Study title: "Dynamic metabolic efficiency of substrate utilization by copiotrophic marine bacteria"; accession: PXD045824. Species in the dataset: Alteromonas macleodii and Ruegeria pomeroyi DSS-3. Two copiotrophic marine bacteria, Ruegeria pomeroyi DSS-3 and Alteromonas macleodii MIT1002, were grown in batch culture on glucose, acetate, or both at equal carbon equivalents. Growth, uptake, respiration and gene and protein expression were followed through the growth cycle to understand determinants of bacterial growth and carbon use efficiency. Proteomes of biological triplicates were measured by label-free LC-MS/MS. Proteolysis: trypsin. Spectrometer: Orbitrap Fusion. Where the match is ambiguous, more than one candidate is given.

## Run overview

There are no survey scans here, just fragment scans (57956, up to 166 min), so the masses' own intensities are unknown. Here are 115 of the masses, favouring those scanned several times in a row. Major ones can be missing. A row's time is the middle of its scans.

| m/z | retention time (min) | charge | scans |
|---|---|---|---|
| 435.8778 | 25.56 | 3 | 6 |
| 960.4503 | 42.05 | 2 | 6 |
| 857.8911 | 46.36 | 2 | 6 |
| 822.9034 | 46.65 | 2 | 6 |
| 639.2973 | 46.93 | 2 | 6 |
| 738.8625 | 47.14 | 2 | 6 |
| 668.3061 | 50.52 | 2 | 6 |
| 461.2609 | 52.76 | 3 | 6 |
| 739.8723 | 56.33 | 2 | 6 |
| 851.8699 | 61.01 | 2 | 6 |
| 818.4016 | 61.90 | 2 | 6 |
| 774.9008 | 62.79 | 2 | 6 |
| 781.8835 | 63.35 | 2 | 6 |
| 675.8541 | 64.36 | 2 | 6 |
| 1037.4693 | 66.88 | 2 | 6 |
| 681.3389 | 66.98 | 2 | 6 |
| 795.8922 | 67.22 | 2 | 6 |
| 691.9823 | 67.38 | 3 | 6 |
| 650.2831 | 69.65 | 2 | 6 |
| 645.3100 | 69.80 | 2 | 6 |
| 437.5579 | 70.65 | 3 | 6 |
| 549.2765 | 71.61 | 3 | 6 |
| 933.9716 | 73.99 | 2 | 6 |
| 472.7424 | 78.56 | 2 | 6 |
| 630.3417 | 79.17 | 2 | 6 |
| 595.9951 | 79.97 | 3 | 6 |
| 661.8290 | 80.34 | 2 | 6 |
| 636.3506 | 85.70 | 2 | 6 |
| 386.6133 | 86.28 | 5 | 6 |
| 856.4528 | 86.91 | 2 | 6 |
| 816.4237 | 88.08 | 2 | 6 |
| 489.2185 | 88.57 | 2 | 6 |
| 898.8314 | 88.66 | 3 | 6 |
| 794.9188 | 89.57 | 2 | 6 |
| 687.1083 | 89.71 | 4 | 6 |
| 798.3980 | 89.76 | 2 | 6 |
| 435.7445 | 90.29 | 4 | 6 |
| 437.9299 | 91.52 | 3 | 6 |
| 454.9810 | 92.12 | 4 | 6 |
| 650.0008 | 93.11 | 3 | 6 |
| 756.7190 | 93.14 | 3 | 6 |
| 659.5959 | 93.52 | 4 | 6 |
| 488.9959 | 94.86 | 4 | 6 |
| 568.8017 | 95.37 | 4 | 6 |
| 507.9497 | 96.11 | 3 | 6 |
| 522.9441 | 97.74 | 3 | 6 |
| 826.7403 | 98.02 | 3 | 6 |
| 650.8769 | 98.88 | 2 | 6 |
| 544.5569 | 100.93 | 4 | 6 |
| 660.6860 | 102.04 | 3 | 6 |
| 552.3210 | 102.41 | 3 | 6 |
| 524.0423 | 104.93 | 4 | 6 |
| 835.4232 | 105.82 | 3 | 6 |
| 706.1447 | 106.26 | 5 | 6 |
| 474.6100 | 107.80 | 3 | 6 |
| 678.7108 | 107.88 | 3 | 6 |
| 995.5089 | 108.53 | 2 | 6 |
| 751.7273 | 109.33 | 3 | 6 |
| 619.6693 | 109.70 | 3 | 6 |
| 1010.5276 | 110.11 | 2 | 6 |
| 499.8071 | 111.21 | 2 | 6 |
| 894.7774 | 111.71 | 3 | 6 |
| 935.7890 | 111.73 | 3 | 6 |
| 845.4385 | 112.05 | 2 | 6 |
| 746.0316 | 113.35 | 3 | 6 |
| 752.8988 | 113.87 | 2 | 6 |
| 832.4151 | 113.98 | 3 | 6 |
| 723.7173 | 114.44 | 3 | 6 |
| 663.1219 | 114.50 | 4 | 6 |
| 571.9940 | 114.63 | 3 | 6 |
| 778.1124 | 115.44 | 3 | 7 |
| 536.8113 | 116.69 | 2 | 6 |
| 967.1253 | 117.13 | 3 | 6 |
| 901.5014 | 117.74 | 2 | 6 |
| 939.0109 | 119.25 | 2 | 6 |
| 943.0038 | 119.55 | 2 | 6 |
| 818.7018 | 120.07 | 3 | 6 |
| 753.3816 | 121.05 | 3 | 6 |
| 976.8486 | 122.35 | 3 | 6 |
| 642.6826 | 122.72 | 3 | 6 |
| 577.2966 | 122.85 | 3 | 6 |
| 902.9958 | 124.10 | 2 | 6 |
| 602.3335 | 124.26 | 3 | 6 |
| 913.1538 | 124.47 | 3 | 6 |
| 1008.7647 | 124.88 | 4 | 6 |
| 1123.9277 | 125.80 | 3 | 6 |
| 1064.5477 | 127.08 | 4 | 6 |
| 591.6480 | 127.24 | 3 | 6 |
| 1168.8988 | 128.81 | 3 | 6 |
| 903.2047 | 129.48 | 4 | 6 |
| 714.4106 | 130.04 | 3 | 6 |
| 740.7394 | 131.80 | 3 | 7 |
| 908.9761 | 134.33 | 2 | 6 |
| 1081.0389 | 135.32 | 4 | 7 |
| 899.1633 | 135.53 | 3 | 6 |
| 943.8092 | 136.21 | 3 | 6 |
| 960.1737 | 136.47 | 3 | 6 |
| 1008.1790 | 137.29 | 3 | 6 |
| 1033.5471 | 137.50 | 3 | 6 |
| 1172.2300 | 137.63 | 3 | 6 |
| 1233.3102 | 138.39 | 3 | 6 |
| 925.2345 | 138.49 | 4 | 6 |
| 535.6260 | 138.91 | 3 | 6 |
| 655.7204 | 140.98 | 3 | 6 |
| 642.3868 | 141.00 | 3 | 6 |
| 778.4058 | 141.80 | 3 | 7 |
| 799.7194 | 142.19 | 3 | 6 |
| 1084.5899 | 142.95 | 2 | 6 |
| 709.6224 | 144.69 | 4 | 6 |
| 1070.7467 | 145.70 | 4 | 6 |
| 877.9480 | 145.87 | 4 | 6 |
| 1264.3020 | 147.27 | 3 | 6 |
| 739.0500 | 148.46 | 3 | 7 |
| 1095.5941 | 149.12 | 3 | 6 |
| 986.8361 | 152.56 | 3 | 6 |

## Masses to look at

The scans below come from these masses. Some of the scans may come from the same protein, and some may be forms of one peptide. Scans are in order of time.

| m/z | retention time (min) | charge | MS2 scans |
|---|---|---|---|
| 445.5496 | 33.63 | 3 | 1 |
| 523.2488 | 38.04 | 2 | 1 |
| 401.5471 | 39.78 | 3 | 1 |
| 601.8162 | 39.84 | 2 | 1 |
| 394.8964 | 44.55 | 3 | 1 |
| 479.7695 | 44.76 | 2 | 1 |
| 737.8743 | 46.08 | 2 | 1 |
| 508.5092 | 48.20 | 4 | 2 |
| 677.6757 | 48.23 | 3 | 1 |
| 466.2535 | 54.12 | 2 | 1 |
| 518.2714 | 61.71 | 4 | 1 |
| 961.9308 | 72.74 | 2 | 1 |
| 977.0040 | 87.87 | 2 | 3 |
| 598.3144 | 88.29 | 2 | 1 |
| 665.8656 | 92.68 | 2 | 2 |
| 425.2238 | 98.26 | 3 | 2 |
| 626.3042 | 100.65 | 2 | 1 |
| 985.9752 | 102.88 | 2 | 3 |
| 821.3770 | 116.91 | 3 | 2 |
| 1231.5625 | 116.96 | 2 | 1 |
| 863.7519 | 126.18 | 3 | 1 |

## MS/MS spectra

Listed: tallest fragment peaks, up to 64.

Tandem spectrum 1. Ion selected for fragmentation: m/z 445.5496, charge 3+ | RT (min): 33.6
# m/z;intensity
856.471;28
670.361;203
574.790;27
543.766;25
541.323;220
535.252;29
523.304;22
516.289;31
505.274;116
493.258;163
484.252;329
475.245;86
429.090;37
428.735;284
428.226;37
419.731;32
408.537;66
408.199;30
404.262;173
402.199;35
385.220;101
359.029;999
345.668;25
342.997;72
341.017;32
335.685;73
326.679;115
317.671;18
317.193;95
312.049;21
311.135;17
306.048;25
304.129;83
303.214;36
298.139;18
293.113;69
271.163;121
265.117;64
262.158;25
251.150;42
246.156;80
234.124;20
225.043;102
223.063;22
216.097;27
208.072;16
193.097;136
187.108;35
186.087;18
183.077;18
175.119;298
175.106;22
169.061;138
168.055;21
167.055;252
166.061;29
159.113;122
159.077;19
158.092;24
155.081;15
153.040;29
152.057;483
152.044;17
Fragment ions:
y(8)-18^2: 484.252
y(1): 175.119
y(7)^2: 428.735
y(4): 541.323
y(5): 670.361
y(3): 404.262
y(8)^2: 493.258
b(2)-18: 169.061
internal SV-28: 159.113
y(4)^2: 271.163
y(5)-18^2: 326.679
y(6)^2: 385.220
y(5)^2: 335.685
internal YE: 293.113
internal YE-28: 265.117
y(2): 303.214
internal SV: 187.108
y(7)-18^2: 419.731
y(7): 856.471
y(9)^2: 574.790
y(4)-18^2: 262.158
y(1)-17: 158.092
y(4)-18: 523.304
a(2): 159.077
Ranked matches:
* EGYESVEHTKR, probability 99%
Protein: Sarcosine oxidase, alpha subunit family (SPO2345, Q5LQY7)

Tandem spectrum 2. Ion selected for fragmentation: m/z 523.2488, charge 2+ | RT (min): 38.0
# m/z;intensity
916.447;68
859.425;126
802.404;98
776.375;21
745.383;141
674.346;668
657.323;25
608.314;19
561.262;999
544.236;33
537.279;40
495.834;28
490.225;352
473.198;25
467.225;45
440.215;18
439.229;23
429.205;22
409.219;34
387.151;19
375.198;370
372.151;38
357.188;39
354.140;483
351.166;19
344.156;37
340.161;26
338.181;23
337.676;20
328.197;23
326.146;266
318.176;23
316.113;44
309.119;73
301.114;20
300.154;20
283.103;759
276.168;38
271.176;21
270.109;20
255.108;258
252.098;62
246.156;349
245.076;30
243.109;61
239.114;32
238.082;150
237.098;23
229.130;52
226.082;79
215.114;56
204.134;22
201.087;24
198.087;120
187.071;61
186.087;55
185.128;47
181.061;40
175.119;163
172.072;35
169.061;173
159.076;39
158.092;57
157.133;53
Fragment ions:
y(5): 561.262
b(4)-18: 283.103
y(6): 674.346
b(5)-18: 354.140
y(3): 375.198
y(4): 490.225
y(2): 246.156
b(2)-18: 169.061
y(1): 175.119
y(7): 745.383
y(9): 859.425
y(8): 802.404
b(3)-18: 226.082
y(10): 916.447
internal GGGA: 243.109
b(2): 187.071
y(1)-17: 158.092
internal GGA: 186.087
internal AL-28: 157.133
y(2)-17: 229.130
internal AL: 185.128
b(6)-18: 467.225
internal ADE: 316.113
a(2): 159.076
y(3)-18: 357.188
b(5): 372.151
a(5): 344.156
internal GGG: 172.072
y(5)-17: 544.236
internal DE: 245.076
y(6)-17: 657.323
y(4)-17: 473.198
internal EA: 201.087
b(4): 301.114
internal LAD: 300.154
y(6)^2: 337.676
internal ADEA: 387.151
Ranked matches:
* EGGGALADEAR, probability 99%
Protein: Sarcosine oxidase, alpha subunit family (SPO2345, Q5LQY7)
Probable co-eluting peptide: HTVAQANATLDENGK, charge 3, m/z 523.59; its peaks: y(2) 204.134, b(2) 239.114, y(3) 318.176, b(3) 338.181, b(4) 409.219, b(5) 537.279, b(6) 608.314, y(7) 776.375

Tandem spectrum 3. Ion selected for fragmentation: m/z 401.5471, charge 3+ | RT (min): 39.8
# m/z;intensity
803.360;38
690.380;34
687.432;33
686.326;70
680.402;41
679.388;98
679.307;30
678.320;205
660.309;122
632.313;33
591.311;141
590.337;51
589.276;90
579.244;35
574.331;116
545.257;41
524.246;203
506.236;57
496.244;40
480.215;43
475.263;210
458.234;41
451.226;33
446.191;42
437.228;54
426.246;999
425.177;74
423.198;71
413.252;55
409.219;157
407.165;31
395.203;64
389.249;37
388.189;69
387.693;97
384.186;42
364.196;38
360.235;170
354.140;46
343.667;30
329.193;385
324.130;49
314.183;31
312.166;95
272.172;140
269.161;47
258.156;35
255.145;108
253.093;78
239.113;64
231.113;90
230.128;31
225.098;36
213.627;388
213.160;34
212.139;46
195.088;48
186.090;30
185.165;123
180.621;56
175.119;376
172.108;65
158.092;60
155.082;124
Fragment ions:
y(4): 426.246
y(4)^2: 213.627
y(3): 329.193
y(1): 175.119
b(7): 678.320
b(5): 524.246
y(4)-17: 409.219
y(2): 272.172
internal PG: 155.082
b(7)-18: 660.309
y(2)-17: 255.145
y(7): 679.388
y(3)-17: 312.166
internal DH: 253.093
internal ADHT: 425.177
b(4): 423.198
internal HT: 239.113
a(4): 395.203
y(1)-17: 158.092
b(5)-18: 506.236
internal ADH: 324.130
internal DHT: 354.140
internal DH-28: 225.098
Ranked matches:
* VADHTPGVPGPR, probability 99%
Protein: Sarcosine oxidase, alpha subunit family (SPO2345, Q5LQY7)

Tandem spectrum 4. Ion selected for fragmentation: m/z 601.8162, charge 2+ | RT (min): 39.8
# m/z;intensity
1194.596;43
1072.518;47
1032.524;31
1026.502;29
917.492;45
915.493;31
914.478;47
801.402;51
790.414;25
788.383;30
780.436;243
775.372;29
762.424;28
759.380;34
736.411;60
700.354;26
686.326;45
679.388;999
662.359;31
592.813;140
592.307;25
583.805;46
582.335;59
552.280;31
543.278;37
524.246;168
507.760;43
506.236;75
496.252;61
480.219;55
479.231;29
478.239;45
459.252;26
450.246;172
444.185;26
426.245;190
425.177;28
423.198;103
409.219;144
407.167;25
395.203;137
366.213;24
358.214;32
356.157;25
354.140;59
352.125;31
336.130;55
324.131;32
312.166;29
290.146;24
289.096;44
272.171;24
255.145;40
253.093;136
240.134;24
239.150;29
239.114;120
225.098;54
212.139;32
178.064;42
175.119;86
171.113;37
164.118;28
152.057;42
The same neutral mass as scan 3, at another charge and at about the same time. Recurring here: scan 3's b(4), b(5), y(1), y(2), y(4) and y(7).
Fragment ions:
y(7): 679.388
y(8): 780.436
y(4): 426.245
y(9)-18^2: 450.246
b(5): 524.246
y(4)-17: 409.219
prec-18^2: 592.813
a(4): 395.203
internal DH: 253.093
internal HT: 239.114
b(4): 423.198
y(1): 175.119
b(5)-18: 506.236
a(5): 496.252
y(6): 582.335
internal DHT: 354.140
internal DHT-18: 336.130
internal DH-28: 225.098
y(9): 917.492
y(10)-18^2: 507.760
y(2)-17: 255.145
b(2): 171.113
y(11)-18^2: 543.278
b(8)-18: 759.380
internal ADH: 324.131
y(11)^2: 552.280
y(7)-17: 662.359
y(10): 1032.524
y(3)-17: 312.166
y(8)-18: 762.424
internal ADHT: 425.177
y(9)^2: 459.252
y(2): 272.171
Ranked matches:
* VADHTPGVPGPR, probability 99%
Protein: Sarcosine oxidase, alpha subunit family (SPO2345, Q5LQY7)

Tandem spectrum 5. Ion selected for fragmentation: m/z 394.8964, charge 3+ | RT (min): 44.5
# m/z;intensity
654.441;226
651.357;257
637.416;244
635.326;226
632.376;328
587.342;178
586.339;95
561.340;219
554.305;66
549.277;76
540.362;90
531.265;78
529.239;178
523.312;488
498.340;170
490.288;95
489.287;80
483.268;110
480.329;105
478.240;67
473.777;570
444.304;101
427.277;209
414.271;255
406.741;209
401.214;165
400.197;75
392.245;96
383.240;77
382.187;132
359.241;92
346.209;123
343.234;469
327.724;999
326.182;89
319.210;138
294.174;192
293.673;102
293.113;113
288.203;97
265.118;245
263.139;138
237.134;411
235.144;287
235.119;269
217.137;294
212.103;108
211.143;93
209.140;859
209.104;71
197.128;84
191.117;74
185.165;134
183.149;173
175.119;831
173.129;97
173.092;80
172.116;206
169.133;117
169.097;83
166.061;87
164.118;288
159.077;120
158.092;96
Fragment ions:
y(5)^2: 327.724
a(2): 209.140
y(1): 175.119
y(7)^2: 473.777
y(8)^2: 523.312
b(2): 237.134
internal VY-28: 235.144
internal YE-28: 265.118
y(5)-17: 637.416
y(5): 654.441
y(3)-17: 427.277
b(4): 529.239
internal PI-28: 183.149
internal VY: 263.139
y(5)-17^2: 319.210
b(3)-18: 382.187
internal YE: 293.113
internal PIIR: 480.329
y(3): 444.304
y(6)^2: 392.245
y(1)-17: 158.092
internal PI: 211.143
y(4)-17: 540.362
y(6)-18^2: 383.240
b(3): 400.197
Ranked matches:
* HVYEPIIRR, probability 99%
Protein: Sarcosine oxidase, alpha subunit family (SPO2345, Q5LQY7)
Probable co-eluting peptide: GTAFAPVK, charge 2, m/z 395.73; its peaks: b(2) 159.077, y(3) 343.234, y(4) 414.271, y(5) 561.340, y(6) 632.376

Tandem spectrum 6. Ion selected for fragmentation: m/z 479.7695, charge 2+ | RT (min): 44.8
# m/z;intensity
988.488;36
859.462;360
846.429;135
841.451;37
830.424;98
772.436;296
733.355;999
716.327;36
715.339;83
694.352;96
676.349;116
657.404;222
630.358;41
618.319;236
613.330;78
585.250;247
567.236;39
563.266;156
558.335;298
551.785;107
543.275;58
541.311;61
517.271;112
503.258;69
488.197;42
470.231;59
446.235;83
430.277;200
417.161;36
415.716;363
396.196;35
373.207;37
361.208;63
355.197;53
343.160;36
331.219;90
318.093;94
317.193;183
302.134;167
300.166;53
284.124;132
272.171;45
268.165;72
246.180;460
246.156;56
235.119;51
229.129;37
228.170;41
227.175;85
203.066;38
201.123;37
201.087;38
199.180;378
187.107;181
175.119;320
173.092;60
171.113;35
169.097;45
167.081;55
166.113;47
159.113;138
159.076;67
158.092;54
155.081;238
Fragment ions:
y(8): 859.462
y(1): 175.119
y(5): 558.335
y(7): 772.436
y(6): 657.404
y(4): 430.277
y(3): 317.193
b(2): 187.107
b(3): 302.134
a(2): 159.113
b(3)-18: 284.124
y(5)-17: 541.311
y(2): 246.156
y(1)-17: 158.092
y(3)-17: 300.166
b(2)-18: 169.097
y(2)-17: 229.129
y(8)-18: 841.451
internal DVQ: 343.160
Ranked matches:
* VSDVQLAAR, probability 99%
Protein: Sarcosine oxidase, alpha subunit family (SPO2345, Q5LQY7)
Probable co-eluting peptide: GAPGLSDDVK, charge 2, m/z 479.75; its peaks: y(2) 246.180, y(3) 361.208, y(5) 563.266, y(6) 676.349, y(8) 830.424

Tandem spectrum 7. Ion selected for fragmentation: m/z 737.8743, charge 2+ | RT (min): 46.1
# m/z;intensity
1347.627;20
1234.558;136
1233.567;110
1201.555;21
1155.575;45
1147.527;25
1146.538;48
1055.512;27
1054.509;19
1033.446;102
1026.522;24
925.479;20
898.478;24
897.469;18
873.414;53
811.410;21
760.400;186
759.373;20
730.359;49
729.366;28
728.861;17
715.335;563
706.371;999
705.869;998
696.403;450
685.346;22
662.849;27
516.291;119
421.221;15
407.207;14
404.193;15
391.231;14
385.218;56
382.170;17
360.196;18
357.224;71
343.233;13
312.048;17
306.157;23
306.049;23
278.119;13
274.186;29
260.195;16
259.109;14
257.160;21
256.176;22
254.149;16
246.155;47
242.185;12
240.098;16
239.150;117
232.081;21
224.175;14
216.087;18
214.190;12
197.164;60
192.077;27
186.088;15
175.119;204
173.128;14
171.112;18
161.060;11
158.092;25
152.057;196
Fragment ions:
y(1): 175.119
y(6): 516.291
y(12): 1233.567
y(10): 1033.446
y(9): 873.414
y(11): 1146.538
y(2): 246.155
prec-17^2: 729.366
y(1)-17: 158.092
y(8): 759.373
y(4): 360.196
prec-18^2: 728.861
b(2)-18: 224.175
b(2): 242.185
a(2): 214.190
Ranked matches:
* KISIC[+57.0215]NQDGVGGAR, probability 98%
Protein: Sarcosine oxidase, alpha subunit family (SPO2345, Q5LQY7)

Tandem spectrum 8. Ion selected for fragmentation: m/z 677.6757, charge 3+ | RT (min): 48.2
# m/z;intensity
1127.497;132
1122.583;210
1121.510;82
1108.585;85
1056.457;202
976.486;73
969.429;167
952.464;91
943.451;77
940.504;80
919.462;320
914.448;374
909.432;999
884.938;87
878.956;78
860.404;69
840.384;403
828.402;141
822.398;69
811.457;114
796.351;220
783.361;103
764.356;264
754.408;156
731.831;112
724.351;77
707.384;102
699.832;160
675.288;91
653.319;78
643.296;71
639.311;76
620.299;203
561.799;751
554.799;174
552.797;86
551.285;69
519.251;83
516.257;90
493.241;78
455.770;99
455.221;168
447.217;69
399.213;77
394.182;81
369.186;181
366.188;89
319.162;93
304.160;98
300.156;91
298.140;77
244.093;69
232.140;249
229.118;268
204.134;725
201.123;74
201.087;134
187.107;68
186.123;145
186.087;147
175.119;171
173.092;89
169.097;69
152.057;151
Fragment ions:
b(8): 909.432
y(11)^2: 561.799
y(2): 204.134
b(17)^2: 914.448
y(11): 1122.583
internal RPD: 369.186
b(8)^2: 455.221
y(8): 754.408
b(2): 186.087
y(2)-18: 186.123
y(3): 319.162
internal FRPD: 516.257
a(4): 366.188
y(11)-18^2: 552.797
b(10): 1121.510
b(4): 394.182
b(11)^2: 639.311
internal PPLGAD: 551.285
internal GAD: 244.093
y(5): 447.217
y(2)-17: 187.107
Ranked matches:
* ANAHFRPDPDRPPLGADGK, probability 90%
Protein: Sarcosine oxidase, alpha subunit family (SPO2345, Q5LQY7)

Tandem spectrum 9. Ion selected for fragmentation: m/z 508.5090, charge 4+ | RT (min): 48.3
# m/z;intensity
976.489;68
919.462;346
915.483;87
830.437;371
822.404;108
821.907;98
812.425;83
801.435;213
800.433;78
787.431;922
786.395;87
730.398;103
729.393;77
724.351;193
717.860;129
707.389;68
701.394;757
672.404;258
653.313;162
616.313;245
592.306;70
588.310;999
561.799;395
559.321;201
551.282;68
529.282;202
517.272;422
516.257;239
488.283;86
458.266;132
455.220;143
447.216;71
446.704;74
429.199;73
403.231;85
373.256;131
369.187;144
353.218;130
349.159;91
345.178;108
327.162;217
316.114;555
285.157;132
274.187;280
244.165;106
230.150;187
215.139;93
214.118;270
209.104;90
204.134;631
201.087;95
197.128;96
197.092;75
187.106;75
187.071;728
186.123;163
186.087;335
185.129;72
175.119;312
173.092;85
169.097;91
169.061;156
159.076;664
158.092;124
The same neutral mass as scan 8, in a different charge state and at about the same time. Shared peaks include scan 8's b(2), b(8)^2, y(2), y(5) and y(11)^2.
Fragment ions:
y(2): 204.134
y(11)^2: 561.799
b(2): 186.087
y(2)-18: 186.123
b(2)-17: 169.061
b(8)^2: 455.220
a(2): 158.092
y(2)-17: 187.106
b(8)-17^2: 446.704
y(5): 447.216
y(16)^3: 592.306
Ranked matches:
* ANAHFRPDPDRPPLGADGK, probability 90%
Protein: Sarcosine oxidase, alpha subunit family (SPO2345, Q5LQY7)
Probable co-eluting peptide: VNAISPGPMK, charge 2, m/z 507.28; its peaks: b(2) 214.118, b(3) 285.157, y(5) 529.282, y(6) 616.313, y(7) 729.393, y(8) 800.433

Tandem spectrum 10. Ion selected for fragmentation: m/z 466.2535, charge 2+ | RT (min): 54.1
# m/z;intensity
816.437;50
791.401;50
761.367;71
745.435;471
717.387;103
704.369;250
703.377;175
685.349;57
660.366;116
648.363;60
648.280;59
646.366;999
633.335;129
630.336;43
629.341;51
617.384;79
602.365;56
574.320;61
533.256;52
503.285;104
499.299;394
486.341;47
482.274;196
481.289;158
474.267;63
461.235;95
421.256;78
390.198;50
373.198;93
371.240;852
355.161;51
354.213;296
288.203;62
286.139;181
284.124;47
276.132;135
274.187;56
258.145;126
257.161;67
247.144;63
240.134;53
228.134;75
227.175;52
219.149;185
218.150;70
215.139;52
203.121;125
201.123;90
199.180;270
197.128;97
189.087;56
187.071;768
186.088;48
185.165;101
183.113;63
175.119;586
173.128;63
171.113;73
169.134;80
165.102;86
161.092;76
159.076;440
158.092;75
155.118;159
Fragment ions:
y(5): 646.366
y(3): 371.240
b(2): 187.071
y(1): 175.119
y(6): 745.435
a(2): 159.076
y(4): 499.299
y(3)-17: 354.213
y(4)-17: 482.274
internal VF-28: 219.149
b(3): 286.139
y(4)-18: 481.289
internal FQ: 276.132
a(3): 258.145
internal PV: 197.128
internal PV-28: 169.134
y(1)-17: 158.092
y(2)-17: 257.161
internal VF: 247.144
y(2): 274.187
y(5)-17: 629.341
Ranked matches:
* GEVFQPVR, probability 99%
Protein: Sarcosine oxidase, alpha subunit family (SPO2345, Q5LQY7)

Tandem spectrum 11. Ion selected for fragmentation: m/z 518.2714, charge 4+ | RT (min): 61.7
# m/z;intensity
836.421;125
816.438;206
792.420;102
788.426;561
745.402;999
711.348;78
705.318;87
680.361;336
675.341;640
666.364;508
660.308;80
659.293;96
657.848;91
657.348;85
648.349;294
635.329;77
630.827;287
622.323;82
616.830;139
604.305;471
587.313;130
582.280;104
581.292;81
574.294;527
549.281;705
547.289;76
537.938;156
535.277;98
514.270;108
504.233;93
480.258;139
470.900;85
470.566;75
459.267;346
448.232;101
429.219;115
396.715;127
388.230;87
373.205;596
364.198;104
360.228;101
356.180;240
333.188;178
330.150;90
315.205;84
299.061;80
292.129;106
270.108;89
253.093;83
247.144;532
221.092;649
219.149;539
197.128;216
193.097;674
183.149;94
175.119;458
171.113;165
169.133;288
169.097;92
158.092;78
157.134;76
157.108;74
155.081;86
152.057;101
Fragment ions:
y(5): 574.294
y(1): 175.119
y(4): 459.267
b(12)^2: 680.361
b(11)^2: 630.827
y(6)^2: 356.180
b(14)^3: 537.938
b(10)^2: 587.313
y(11)-17^2: 582.280
y(3): 388.230
y(1)-17: 158.092
y(6): 711.348
b(5): 635.329
y(1)-18: 157.108
Ranked matches:
* RPFAYVRPGESVHDAVNR, probability 90%
Protein: Sarcosine oxidase, alpha subunit family (SPO2345, Q5LQY7)

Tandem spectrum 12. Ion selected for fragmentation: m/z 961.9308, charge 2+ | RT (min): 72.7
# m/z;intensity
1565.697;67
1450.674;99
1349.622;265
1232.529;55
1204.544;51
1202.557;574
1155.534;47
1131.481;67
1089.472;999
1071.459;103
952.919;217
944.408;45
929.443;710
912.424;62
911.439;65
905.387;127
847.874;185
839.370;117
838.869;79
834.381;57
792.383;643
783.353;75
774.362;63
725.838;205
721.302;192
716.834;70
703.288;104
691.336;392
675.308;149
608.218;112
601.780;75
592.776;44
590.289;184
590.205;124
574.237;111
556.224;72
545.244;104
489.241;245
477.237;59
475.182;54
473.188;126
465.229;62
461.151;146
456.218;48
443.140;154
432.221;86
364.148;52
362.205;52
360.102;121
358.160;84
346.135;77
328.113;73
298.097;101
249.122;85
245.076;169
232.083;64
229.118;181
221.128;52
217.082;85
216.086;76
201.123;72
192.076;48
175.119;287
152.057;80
Fragment ions:
y(10): 1089.472
y(9): 929.443
y(8): 792.383
y(11): 1202.557
y(7): 691.336
y(1): 175.119
y(12): 1349.622
y(5): 489.241
prec-18^2: 952.919
y(13)^2: 725.838
b(6): 721.302
y(15)^2: 847.874
y(6): 590.289
b(2): 229.118
internal DE: 245.076
internal DEDT: 461.151
y(16)^2: 905.387
b(4): 473.188
internal DED: 360.102
y(15)-18^2 13C: 839.370
b(5): 574.237
b(6)-18: 703.288
y(10)^2: 545.244
y(10)-18: 1071.459
internal C[+57.0215]H: 298.097
y(13): 1450.674
y(4): 432.221
internal DT: 217.082
internal TF: 249.122
b(3): 358.160
y(15)-18^2: 838.869
y(14)^2: 783.353
y(11)^2: 601.780
b(5)-18: 556.224
a(2): 201.123
y(13)-18^2: 716.834
b(9): 1131.481
y(14): 1565.697
y(9)-18: 911.439
y(9)-17: 912.424
y(9)^2: 465.229
internal DTFL: 477.237
b(7): 834.381
b(10): 1232.529
internal DTF: 364.148
internal TF-28: 221.128
internal TFL: 362.205
y(9)-18^2: 456.218
y(11)-18^2: 592.776
Ranked matches:
* IDEDTFLC[+57.0215]HTTTGGAER, probability 99%
Protein: Sarcosine oxidase, alpha subunit family (SPO2345, Q5LQY7)

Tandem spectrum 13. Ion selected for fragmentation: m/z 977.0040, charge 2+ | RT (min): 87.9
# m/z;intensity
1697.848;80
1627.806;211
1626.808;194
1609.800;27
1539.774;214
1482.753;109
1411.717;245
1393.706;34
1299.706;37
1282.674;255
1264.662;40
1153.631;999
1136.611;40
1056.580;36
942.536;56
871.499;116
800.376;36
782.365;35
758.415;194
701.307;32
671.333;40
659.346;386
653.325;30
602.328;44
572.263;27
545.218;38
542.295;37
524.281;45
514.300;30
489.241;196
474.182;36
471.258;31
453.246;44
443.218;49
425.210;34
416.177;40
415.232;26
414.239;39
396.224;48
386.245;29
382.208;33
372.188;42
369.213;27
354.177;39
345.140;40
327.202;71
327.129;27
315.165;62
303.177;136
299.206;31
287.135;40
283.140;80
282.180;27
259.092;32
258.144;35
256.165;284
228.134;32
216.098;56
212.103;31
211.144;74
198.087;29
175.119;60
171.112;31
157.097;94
Fragment ions:
y(12): 1153.631
y(7): 659.346
b(3): 256.165
y(13): 1282.674
y(14): 1411.717
y(16): 1539.774
y(17) 13C: 1627.806
y(5): 489.241
y(8): 758.415
y(17): 1626.808
y(3): 303.177
y(9): 871.499
y(15): 1482.753
b(2): 157.097
internal PNA: 283.140
y(18): 1697.848
b(4): 327.202
internal VASG: 315.165
y(1): 175.119
internal ASG: 216.098
y(10): 942.536
b(5)-18: 396.224
b(7)-18: 524.281
y(6): 602.328
b(6)-18: 453.246
y(13)-18: 1264.662
b(8): 671.333
internal SGAE: 345.140
y(12)-17: 1136.611
internal ASGA: 287.135
b(5): 414.239
b(7): 542.295
b(9): 800.376
y(11): 1056.580
internal VAS: 258.144
b(9)-18: 782.365
y(14)-18: 1393.706
internal EE: 259.092
internal GLG: 228.134
b(6): 471.258
internal PN: 212.103
internal VA: 171.112
a(4): 299.206
b(8)-18: 653.325
a(7): 514.300
internal ASG-18: 198.087
Ranked matches:
* GVVASGAEEPNALVGLGEGAR, probability 99%
Protein: Sarcosine oxidase, alpha subunit family (SPO2345, Q5LQY7)

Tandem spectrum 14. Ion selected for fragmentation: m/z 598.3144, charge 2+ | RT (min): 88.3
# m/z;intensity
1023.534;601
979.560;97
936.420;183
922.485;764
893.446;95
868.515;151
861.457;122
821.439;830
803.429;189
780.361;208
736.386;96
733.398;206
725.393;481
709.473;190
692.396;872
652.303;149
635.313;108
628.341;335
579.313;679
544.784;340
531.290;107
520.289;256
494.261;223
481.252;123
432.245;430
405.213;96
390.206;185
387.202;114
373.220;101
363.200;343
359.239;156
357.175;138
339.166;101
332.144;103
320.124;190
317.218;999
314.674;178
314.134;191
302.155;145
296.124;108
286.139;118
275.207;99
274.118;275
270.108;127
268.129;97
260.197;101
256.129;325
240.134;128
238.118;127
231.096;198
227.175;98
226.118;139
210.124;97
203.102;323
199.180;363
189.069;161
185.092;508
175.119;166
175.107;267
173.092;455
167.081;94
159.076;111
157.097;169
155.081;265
Fragment ions:
y(3): 317.218
y(6): 692.396
y(7): 821.439
y(8): 922.485
y(5): 579.313
y(9): 1023.534
internal TT-18: 185.092
b(2): 173.092
y(4): 432.245
b(3)-18: 256.129
internal TT: 203.102
internal TT-28: 175.107
b(2)-18: 155.081
internal TE: 231.096
internal TTE-18: 314.134
internal FDG: 320.124
y(7)-18: 803.429
b(4)-18: 357.175
internal DGL: 286.139
internal TTE: 332.144
y(2): 260.197
Ranked matches:
* ATTTELFDGLK, probability 99%
Protein: Sarcosine oxidase, alpha subunit family (SPO2345, Q5LQY7)
Probable co-eluting peptide: VKVIEALDPVPPGDIAR, charge 3, m/z 597.01; its peaks: y(1) 175.119, y(3) 359.239, y(5) 531.290, y(6) 628.341, y(7) 725.393, b(8) 868.515

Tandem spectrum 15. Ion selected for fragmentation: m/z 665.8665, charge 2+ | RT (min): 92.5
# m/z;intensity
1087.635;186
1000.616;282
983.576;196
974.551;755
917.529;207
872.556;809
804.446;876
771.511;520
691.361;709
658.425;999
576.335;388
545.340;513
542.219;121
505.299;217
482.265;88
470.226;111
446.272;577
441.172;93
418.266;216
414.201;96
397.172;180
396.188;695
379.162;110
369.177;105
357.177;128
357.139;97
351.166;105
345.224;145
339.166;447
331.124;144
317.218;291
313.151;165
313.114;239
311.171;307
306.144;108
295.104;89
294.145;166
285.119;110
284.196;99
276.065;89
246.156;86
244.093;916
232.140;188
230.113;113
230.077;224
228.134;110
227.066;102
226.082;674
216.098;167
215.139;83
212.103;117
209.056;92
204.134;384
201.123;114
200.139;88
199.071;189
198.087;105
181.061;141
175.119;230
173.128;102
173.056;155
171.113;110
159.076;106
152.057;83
Fragment ions:
b(2): 244.093
y(8): 804.446
y(10): 974.551
y(7): 691.361
b(4)-18: 396.188
b(2)-18: 226.082
b(3)-18: 339.166
y(6): 576.335
y(2): 204.134
y(3): 317.218
y(5): 505.299
y(4): 418.266
y(9): 917.529
y(11): 1087.635
b(4)-17: 397.172
a(2): 216.098
b(3): 357.177
internal LG: 171.113
internal NL: 228.134
internal AS: 159.076
b(2)-17: 227.066
internal LGL: 284.196
b(4): 414.201
internal NL-28: 200.139
internal TL: 215.139
Ranked matches:
* ENLGLLDASTLGK, probability 99%
Protein: Sarcosine oxidase, alpha subunit family (SPO2345, Q5LQY7)

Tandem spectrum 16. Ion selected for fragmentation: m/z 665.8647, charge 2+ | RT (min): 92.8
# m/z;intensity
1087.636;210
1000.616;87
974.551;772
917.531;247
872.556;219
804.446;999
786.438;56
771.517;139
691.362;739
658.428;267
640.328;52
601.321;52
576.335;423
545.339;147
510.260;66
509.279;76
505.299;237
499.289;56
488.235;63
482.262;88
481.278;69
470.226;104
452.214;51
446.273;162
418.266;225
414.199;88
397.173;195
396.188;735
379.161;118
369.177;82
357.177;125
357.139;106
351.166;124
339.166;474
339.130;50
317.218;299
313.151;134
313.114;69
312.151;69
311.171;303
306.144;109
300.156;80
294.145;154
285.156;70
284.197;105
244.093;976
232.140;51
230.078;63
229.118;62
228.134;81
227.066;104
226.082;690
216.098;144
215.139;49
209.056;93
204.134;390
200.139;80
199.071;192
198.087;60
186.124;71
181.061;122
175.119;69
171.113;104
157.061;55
The same precursor as scan 15 and at about the same time. The peaks in common include scan 15's y(4), y(5), y(6), y(7), y(8), y(9), y(10) and y(11).
Fragment ions:
y(8): 804.446
b(2): 244.093
y(10): 974.551
y(7): 691.362
b(4)-18: 396.188
b(2)-18: 226.082
b(3)-18: 339.166
y(6): 576.335
y(2): 204.134
y(3): 317.218
y(9): 917.531
y(5): 505.299
y(4): 418.266
y(11): 1087.636
b(4)-17: 397.173
a(2): 216.098
b(3): 357.177
internal LGL: 284.197
b(2)-17: 227.066
internal LG: 171.113
b(4): 414.199
internal NL: 228.134
internal LDA: 300.156
internal NL-28: 200.139
y(2)-18: 186.124
internal NLG: 285.156
b(5)-17: 510.260
internal LD: 229.118
y(8)-18: 786.438
internal TL: 215.139
Ranked matches:
* ENLGLLDASTLGK, probability 99%
Protein: Sarcosine oxidase, alpha subunit family (SPO2345, Q5LQY7)

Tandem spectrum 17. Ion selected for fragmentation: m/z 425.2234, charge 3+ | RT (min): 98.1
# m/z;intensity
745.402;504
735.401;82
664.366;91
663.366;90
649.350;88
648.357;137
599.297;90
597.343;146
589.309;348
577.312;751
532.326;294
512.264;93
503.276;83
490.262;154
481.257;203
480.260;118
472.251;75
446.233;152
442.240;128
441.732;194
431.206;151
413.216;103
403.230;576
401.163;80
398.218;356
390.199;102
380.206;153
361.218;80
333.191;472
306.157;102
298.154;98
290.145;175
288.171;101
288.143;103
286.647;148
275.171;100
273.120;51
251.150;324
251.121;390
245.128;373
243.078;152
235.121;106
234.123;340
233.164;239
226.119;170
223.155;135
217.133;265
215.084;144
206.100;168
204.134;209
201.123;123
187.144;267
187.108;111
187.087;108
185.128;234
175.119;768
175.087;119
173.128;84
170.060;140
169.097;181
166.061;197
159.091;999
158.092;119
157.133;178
Fragment ions:
imm. W: 159.091
y(4): 577.312
y(6): 745.402
y(2): 333.191
a(2): 251.121
internal FIH: 398.218
y(7)^2: 441.732
internal PFW: 431.206
y(3): 480.260
internal PAPF: 413.216
internal HPA: 306.157
internal PAPFW: 599.297
Ranked matches:
* MFIHPAPFWK, probability 99%
Protein: Sarcosine oxidase, alpha subunit family (SPO2345, Q5LQY7)

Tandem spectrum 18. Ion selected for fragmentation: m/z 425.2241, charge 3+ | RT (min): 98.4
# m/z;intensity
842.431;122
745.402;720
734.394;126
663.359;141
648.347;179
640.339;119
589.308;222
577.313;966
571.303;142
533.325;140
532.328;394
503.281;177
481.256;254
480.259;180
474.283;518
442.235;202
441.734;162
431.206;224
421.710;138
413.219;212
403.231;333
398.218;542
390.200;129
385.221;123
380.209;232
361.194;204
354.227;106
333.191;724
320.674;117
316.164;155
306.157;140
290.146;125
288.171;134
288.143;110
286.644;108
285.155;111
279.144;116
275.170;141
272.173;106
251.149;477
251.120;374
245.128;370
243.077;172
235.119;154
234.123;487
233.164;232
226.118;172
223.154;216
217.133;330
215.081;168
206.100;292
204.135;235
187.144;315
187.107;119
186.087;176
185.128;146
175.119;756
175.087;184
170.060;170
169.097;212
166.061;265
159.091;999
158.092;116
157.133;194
The same precursor as scan 17 and at about the same time. The peaks in common include scan 17's y(2), y(3), y(4), y(6) and y(7)^2.
Fragment ions:
imm. W: 159.091
y(4): 577.313
y(2): 333.191
y(6): 745.402
internal FIH: 398.218
a(2): 251.120
internal PFW: 431.206
internal PAPF: 413.219
y(3): 480.259
y(5): 648.347
y(7)^2: 441.734
y(2)-17: 316.164
internal HPA: 306.157
Ranked matches:
* MFIHPAPFWK, probability 99%
Protein: Sarcosine oxidase, alpha subunit family (SPO2345, Q5LQY7)

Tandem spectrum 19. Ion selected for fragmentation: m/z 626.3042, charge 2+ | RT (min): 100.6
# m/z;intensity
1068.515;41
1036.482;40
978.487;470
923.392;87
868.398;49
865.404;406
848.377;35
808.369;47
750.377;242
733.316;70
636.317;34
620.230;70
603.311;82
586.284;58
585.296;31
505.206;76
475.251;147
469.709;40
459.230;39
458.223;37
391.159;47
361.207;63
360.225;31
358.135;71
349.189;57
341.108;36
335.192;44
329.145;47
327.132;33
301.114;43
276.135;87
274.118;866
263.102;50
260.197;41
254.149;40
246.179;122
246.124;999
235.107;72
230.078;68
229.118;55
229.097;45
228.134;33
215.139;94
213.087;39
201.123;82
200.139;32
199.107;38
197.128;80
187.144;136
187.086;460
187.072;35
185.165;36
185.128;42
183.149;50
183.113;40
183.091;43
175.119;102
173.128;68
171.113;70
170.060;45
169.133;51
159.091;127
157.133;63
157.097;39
Fragment ions:
a(2): 246.124
b(2): 274.118
y(8): 978.487
y(7): 865.404
y(6): 750.377
y(4): 475.251
imm. W: 159.091
y(2): 246.179
internal FQ: 276.135
y(5): 603.311
internal LD-28: 201.123
internal DFQN: 505.206
internal DF-28: 235.107
internal QND: 358.135
internal ND: 230.078
y(3): 361.207
y(5)-17: 586.284
internal LD: 229.118
internal DF: 263.102
internal DFQ: 391.159
internal NDV: 329.145
y(4)-17: 458.223
y(7)-17: 848.377
y(5)-18: 585.296
Ranked matches:
* SWLDFQNDVK, probability 99%
Protein: Sarcosine oxidase, alpha subunit family (SPO2345, Q5LQY7)

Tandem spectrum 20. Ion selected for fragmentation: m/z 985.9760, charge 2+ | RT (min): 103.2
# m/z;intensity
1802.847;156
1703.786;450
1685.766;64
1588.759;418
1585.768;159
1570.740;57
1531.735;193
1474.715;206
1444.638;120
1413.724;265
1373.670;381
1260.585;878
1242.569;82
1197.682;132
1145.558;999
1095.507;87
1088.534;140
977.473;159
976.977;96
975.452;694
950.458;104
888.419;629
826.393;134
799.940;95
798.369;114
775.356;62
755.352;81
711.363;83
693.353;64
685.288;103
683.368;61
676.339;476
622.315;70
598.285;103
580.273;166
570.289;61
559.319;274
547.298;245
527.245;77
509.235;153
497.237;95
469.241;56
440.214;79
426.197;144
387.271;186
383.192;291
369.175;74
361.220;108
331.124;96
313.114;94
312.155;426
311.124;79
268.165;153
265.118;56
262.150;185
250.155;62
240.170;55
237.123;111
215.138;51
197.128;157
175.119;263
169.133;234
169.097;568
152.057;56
Fragment ions:
y(10): 1145.558
y(11): 1260.585
y(8): 975.452
y(7): 888.419
b(2): 169.097
y(5): 676.339
y(16): 1703.786
internal PVD: 312.155
y(15): 1588.759
y(12): 1373.670
b(4): 383.192
y(1): 175.119
y(4): 547.298
internal PV-28: 169.133
y(13): 1474.715
y(14): 1531.735
y(2): 262.150
b(7)-18: 580.273
prec-18^2 13C: 977.473
internal PV: 197.128
y(17): 1802.847
b(3): 268.165
internal PVDGG: 426.197
y(9): 1088.534
b(9): 826.393
y(3): 361.220
y(18)^2: 950.458
b(7): 598.285
prec-18^2: 976.977
internal DGGT: 331.124
b(6): 497.237
b(8): 711.363
y(11)-18: 1242.569
b(5): 440.214
internal PVDGGT: 527.245
internal PVDG: 369.175
y(16)-18: 1685.766
b(8)-18: 693.353
b(3)-18: 250.155
a(8): 683.368
a(7): 570.289
y(15)-18: 1570.740
a(6): 469.241
a(3): 240.170
internal TI: 215.138
Ranked matches:
* APVDGGTIDGLSPDEWVSR, probability 99%
Protein: Sarcosine oxidase, alpha subunit family (SPO2345, Q5LQY7)

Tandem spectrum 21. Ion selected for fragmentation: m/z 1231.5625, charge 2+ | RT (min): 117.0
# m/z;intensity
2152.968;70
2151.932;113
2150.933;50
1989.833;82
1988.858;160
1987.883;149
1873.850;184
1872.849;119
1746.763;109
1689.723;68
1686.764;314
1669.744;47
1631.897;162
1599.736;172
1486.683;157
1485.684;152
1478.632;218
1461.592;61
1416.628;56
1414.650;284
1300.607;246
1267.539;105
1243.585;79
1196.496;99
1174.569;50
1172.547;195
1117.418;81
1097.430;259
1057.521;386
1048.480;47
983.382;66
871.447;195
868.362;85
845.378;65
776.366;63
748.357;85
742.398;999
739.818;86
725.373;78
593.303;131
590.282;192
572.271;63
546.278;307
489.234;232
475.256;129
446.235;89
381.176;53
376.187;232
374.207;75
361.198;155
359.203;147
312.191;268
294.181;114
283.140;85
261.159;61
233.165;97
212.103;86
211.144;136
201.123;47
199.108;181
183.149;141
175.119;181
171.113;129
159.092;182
Fragment ions:
y(6): 742.398
y(8): 1057.521
y(15): 1686.764
y(4): 546.278
y(12): 1414.650
b(3): 312.191
y(11): 1300.607
internal PIYD: 489.234
y(7): 871.447
y(9): 1172.547
b(5): 590.282
y(16) 13C: 1873.850
imm. W: 159.092
b(2): 199.108
y(1): 175.119
y(14): 1599.736
y(13) 13C: 1486.683
y(2): 361.198
y(13): 1485.684
y(17): 1987.883
internal PI-28: 183.149
internal PI: 211.144
a(2): 171.113
b(4): 475.256
y(16): 1872.849
b(3)-18: 294.181
y(18) 13C: 2151.932
y(10): 1243.585
y(6)-17: 725.373
internal PIY: 374.207
b(7)-18: 845.378
b(6): 776.366
b(5)-18: 572.271
y(18): 2150.933
y(15)-17: 1669.744
b(9): 1048.480
Ranked matches:
* TPIYDWSNANGADWEPVGQWR, probability 99%
Protein: Sarcosine oxidase, alpha subunit family (SPO2345, Q5LQY7)
Probable co-eluting peptide: FIDLPPGEEAC[+57.0215]FNDASWGPNPNAVNDC[+57.0215]DFSPSR, charge 3, m/z 1232.53; its peaks: b(2) 261.159, y(3) 359.203, b(3) 376.187, y(4) 446.235, y(5) 593.303, y(7) 868.362, y(8) 983.382, y(9) 1097.430, y(10) 1196.496, y(11) 1267.539, y(13) 1478.632, y(15) 1689.723

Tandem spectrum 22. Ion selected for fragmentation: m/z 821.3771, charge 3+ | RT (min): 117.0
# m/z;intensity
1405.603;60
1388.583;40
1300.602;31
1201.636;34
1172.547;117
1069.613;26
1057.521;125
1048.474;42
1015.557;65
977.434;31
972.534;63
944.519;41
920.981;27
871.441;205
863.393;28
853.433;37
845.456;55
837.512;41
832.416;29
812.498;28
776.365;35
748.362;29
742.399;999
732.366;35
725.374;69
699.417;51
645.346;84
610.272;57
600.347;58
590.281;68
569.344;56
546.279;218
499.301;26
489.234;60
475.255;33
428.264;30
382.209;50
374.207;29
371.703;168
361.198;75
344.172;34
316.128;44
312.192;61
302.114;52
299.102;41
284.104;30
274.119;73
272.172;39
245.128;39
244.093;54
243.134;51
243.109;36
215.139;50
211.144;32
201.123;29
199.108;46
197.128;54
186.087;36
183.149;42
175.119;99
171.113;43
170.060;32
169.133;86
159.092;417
Same neutral mass as scan 21, in a different charge state and at about the same time. Shared peaks include that scan's y(1), y(2), y(4), y(6), y(7), y(8), y(9) and y(11).
Fragment ions:
y(6): 742.399
imm. W: 159.092
y(4): 546.279
y(7): 871.441
y(6)^2: 371.703
y(8): 1057.521
y(9): 1172.547
y(1): 175.119
internal PV-28: 169.133
y(5): 645.346
y(2): 361.198
internal WS: 274.119
y(6)-17: 725.374
b(5): 590.281
b(3): 312.192
internal PIYD: 489.234
b(13): 1405.603
internal PV: 197.128
internal GAD: 244.093
internal DW: 302.114
internal PVGQ: 382.209
b(2): 199.108
internal WE: 316.128
a(2): 171.113
internal PI-28: 183.149
b(9): 1048.474
b(13)-17: 1388.583
y(7)-18: 853.433
internal ANG: 243.109
internal NA: 186.087
b(6): 776.365
y(2)-17: 344.172
b(4): 475.255
internal PI: 211.144
b(8): 977.434
y(11): 1300.602
a(6): 748.362
internal PIY: 374.207
b(7): 863.393
Ranked matches:
* TPIYDWSNANGADWEPVGQWR, probability 99%
Protein: Sarcosine oxidase, alpha subunit family (SPO2345, Q5LQY7)

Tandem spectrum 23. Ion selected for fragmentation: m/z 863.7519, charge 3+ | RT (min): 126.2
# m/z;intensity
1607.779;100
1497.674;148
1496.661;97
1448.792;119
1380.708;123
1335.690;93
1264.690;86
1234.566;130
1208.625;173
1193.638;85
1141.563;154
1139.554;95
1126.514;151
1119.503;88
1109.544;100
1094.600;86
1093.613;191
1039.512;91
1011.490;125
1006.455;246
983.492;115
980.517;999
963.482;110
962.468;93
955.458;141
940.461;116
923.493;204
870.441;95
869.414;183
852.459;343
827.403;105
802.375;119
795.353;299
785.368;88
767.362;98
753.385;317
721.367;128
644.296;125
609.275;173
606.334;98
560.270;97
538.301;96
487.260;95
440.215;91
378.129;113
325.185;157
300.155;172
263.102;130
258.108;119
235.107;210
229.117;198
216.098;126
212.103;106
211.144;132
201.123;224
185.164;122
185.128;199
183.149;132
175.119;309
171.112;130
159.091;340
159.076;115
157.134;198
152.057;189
Fragment ions:
y(9): 980.517
y(7): 852.459
imm. W: 159.091
y(6): 753.385
y(1): 175.119
b(7): 795.353
b(9): 1006.455
internal LS: 201.123
internal DF-28: 235.107
y(8): 923.493
internal LD: 229.117
y(10): 1093.613
b(16)^2: 869.414
y(11): 1208.625
b(6): 609.275
internal PNL: 325.185
b(13) 13C: 1497.674
b(11): 1234.566
internal IG: 171.112
internal DF: 263.102
internal SQ: 216.098
internal AS: 159.076
internal DFD: 378.129
y(9)-17: 963.482
b(3)-18: 212.103
a(7): 767.362
b(10)^2: 560.270
b(13): 1496.661
y(4): 538.301
internal PNLD: 440.215
Ranked matches:
* AASQNHWPNLDFDIGAVNTYLSR, probability 99%
Protein: Sarcosine oxidase, alpha subunit family (SPO2345, Q5LQY7)

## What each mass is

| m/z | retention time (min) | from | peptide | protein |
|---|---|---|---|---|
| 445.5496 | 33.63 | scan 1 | EGYESVEHTKR | Sarcosine oxidase, alpha subunit family (Q5LQY7) |
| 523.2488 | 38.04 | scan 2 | EGGGALADEAR | Sarcosine oxidase, alpha subunit family (Q5LQY7) |
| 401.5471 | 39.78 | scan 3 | VADHTPGVPGPR | Sarcosine oxidase, alpha subunit family (Q5LQY7) |
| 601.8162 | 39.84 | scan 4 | VADHTPGVPGPR | Sarcosine oxidase, alpha subunit family (Q5LQY7) |
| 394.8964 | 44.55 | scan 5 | HVYEPIIRR | Sarcosine oxidase, alpha subunit family (Q5LQY7) |
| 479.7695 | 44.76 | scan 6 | VSDVQLAAR | Sarcosine oxidase, alpha subunit family (Q5LQY7) |
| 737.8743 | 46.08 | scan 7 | KISIC[+57.0215]NQDGVGGAR | Sarcosine oxidase, alpha subunit family (Q5LQY7) |
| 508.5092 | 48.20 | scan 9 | ANAHFRPDPDRPPLGADGK | Sarcosine oxidase, alpha subunit family (Q5LQY7) |
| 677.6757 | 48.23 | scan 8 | ANAHFRPDPDRPPLGADGK | Sarcosine oxidase, alpha subunit family (Q5LQY7) |
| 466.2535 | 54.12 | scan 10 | GEVFQPVR | Sarcosine oxidase, alpha subunit family (Q5LQY7) |
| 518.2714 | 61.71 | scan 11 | RPFAYVRPGESVHDAVNR | Sarcosine oxidase, alpha subunit family (Q5LQY7) |
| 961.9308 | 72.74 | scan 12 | IDEDTFLC[+57.0215]HTTTGGAER | Sarcosine oxidase, alpha subunit family (Q5LQY7) |
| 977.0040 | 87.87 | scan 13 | GVVASGAEEPNALVGLGEGAR | Sarcosine oxidase, alpha subunit family (Q5LQY7) |
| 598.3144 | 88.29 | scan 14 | ATTTELFDGLK | Sarcosine oxidase, alpha subunit family (Q5LQY7) |
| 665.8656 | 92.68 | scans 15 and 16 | ENLGLLDASTLGK | Sarcosine oxidase, alpha subunit family (Q5LQY7) |
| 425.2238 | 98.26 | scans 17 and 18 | MFIHPAPFWK | Sarcosine oxidase, alpha subunit family (Q5LQY7) |
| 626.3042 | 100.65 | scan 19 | SWLDFQNDVK | Sarcosine oxidase, alpha subunit family (Q5LQY7) |
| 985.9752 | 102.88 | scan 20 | APVDGGTIDGLSPDEWVSR | Sarcosine oxidase, alpha subunit family (Q5LQY7) |
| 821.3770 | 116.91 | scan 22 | TPIYDWSNANGADWEPVGQWR | Sarcosine oxidase, alpha subunit family (Q5LQY7) |
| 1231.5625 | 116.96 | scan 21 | TPIYDWSNANGADWEPVGQWR | Sarcosine oxidase, alpha subunit family (Q5LQY7) |
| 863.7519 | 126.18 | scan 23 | AASQNHWPNLDFDIGAVNTYLSR | Sarcosine oxidase, alpha subunit family (Q5LQY7) |

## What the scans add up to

- Scans 1, 2, 3, 4, 5, 6, 7, 8, 9, 10, 11, 12, 13, 14, 15, 16, 17, 18, 19, 20, 21, 22 and 23: 18 peptides of Sarcosine oxidase, alpha subunit family (SPO2345, Q5LQY7). These scans cover residues 58-78, 85-118, 128-146, 209-227, 261-272, 357-367, 390-403, 436-454, 525-554, 610-617, 619-657, 664-676 and 725-741 of its 1010 residues.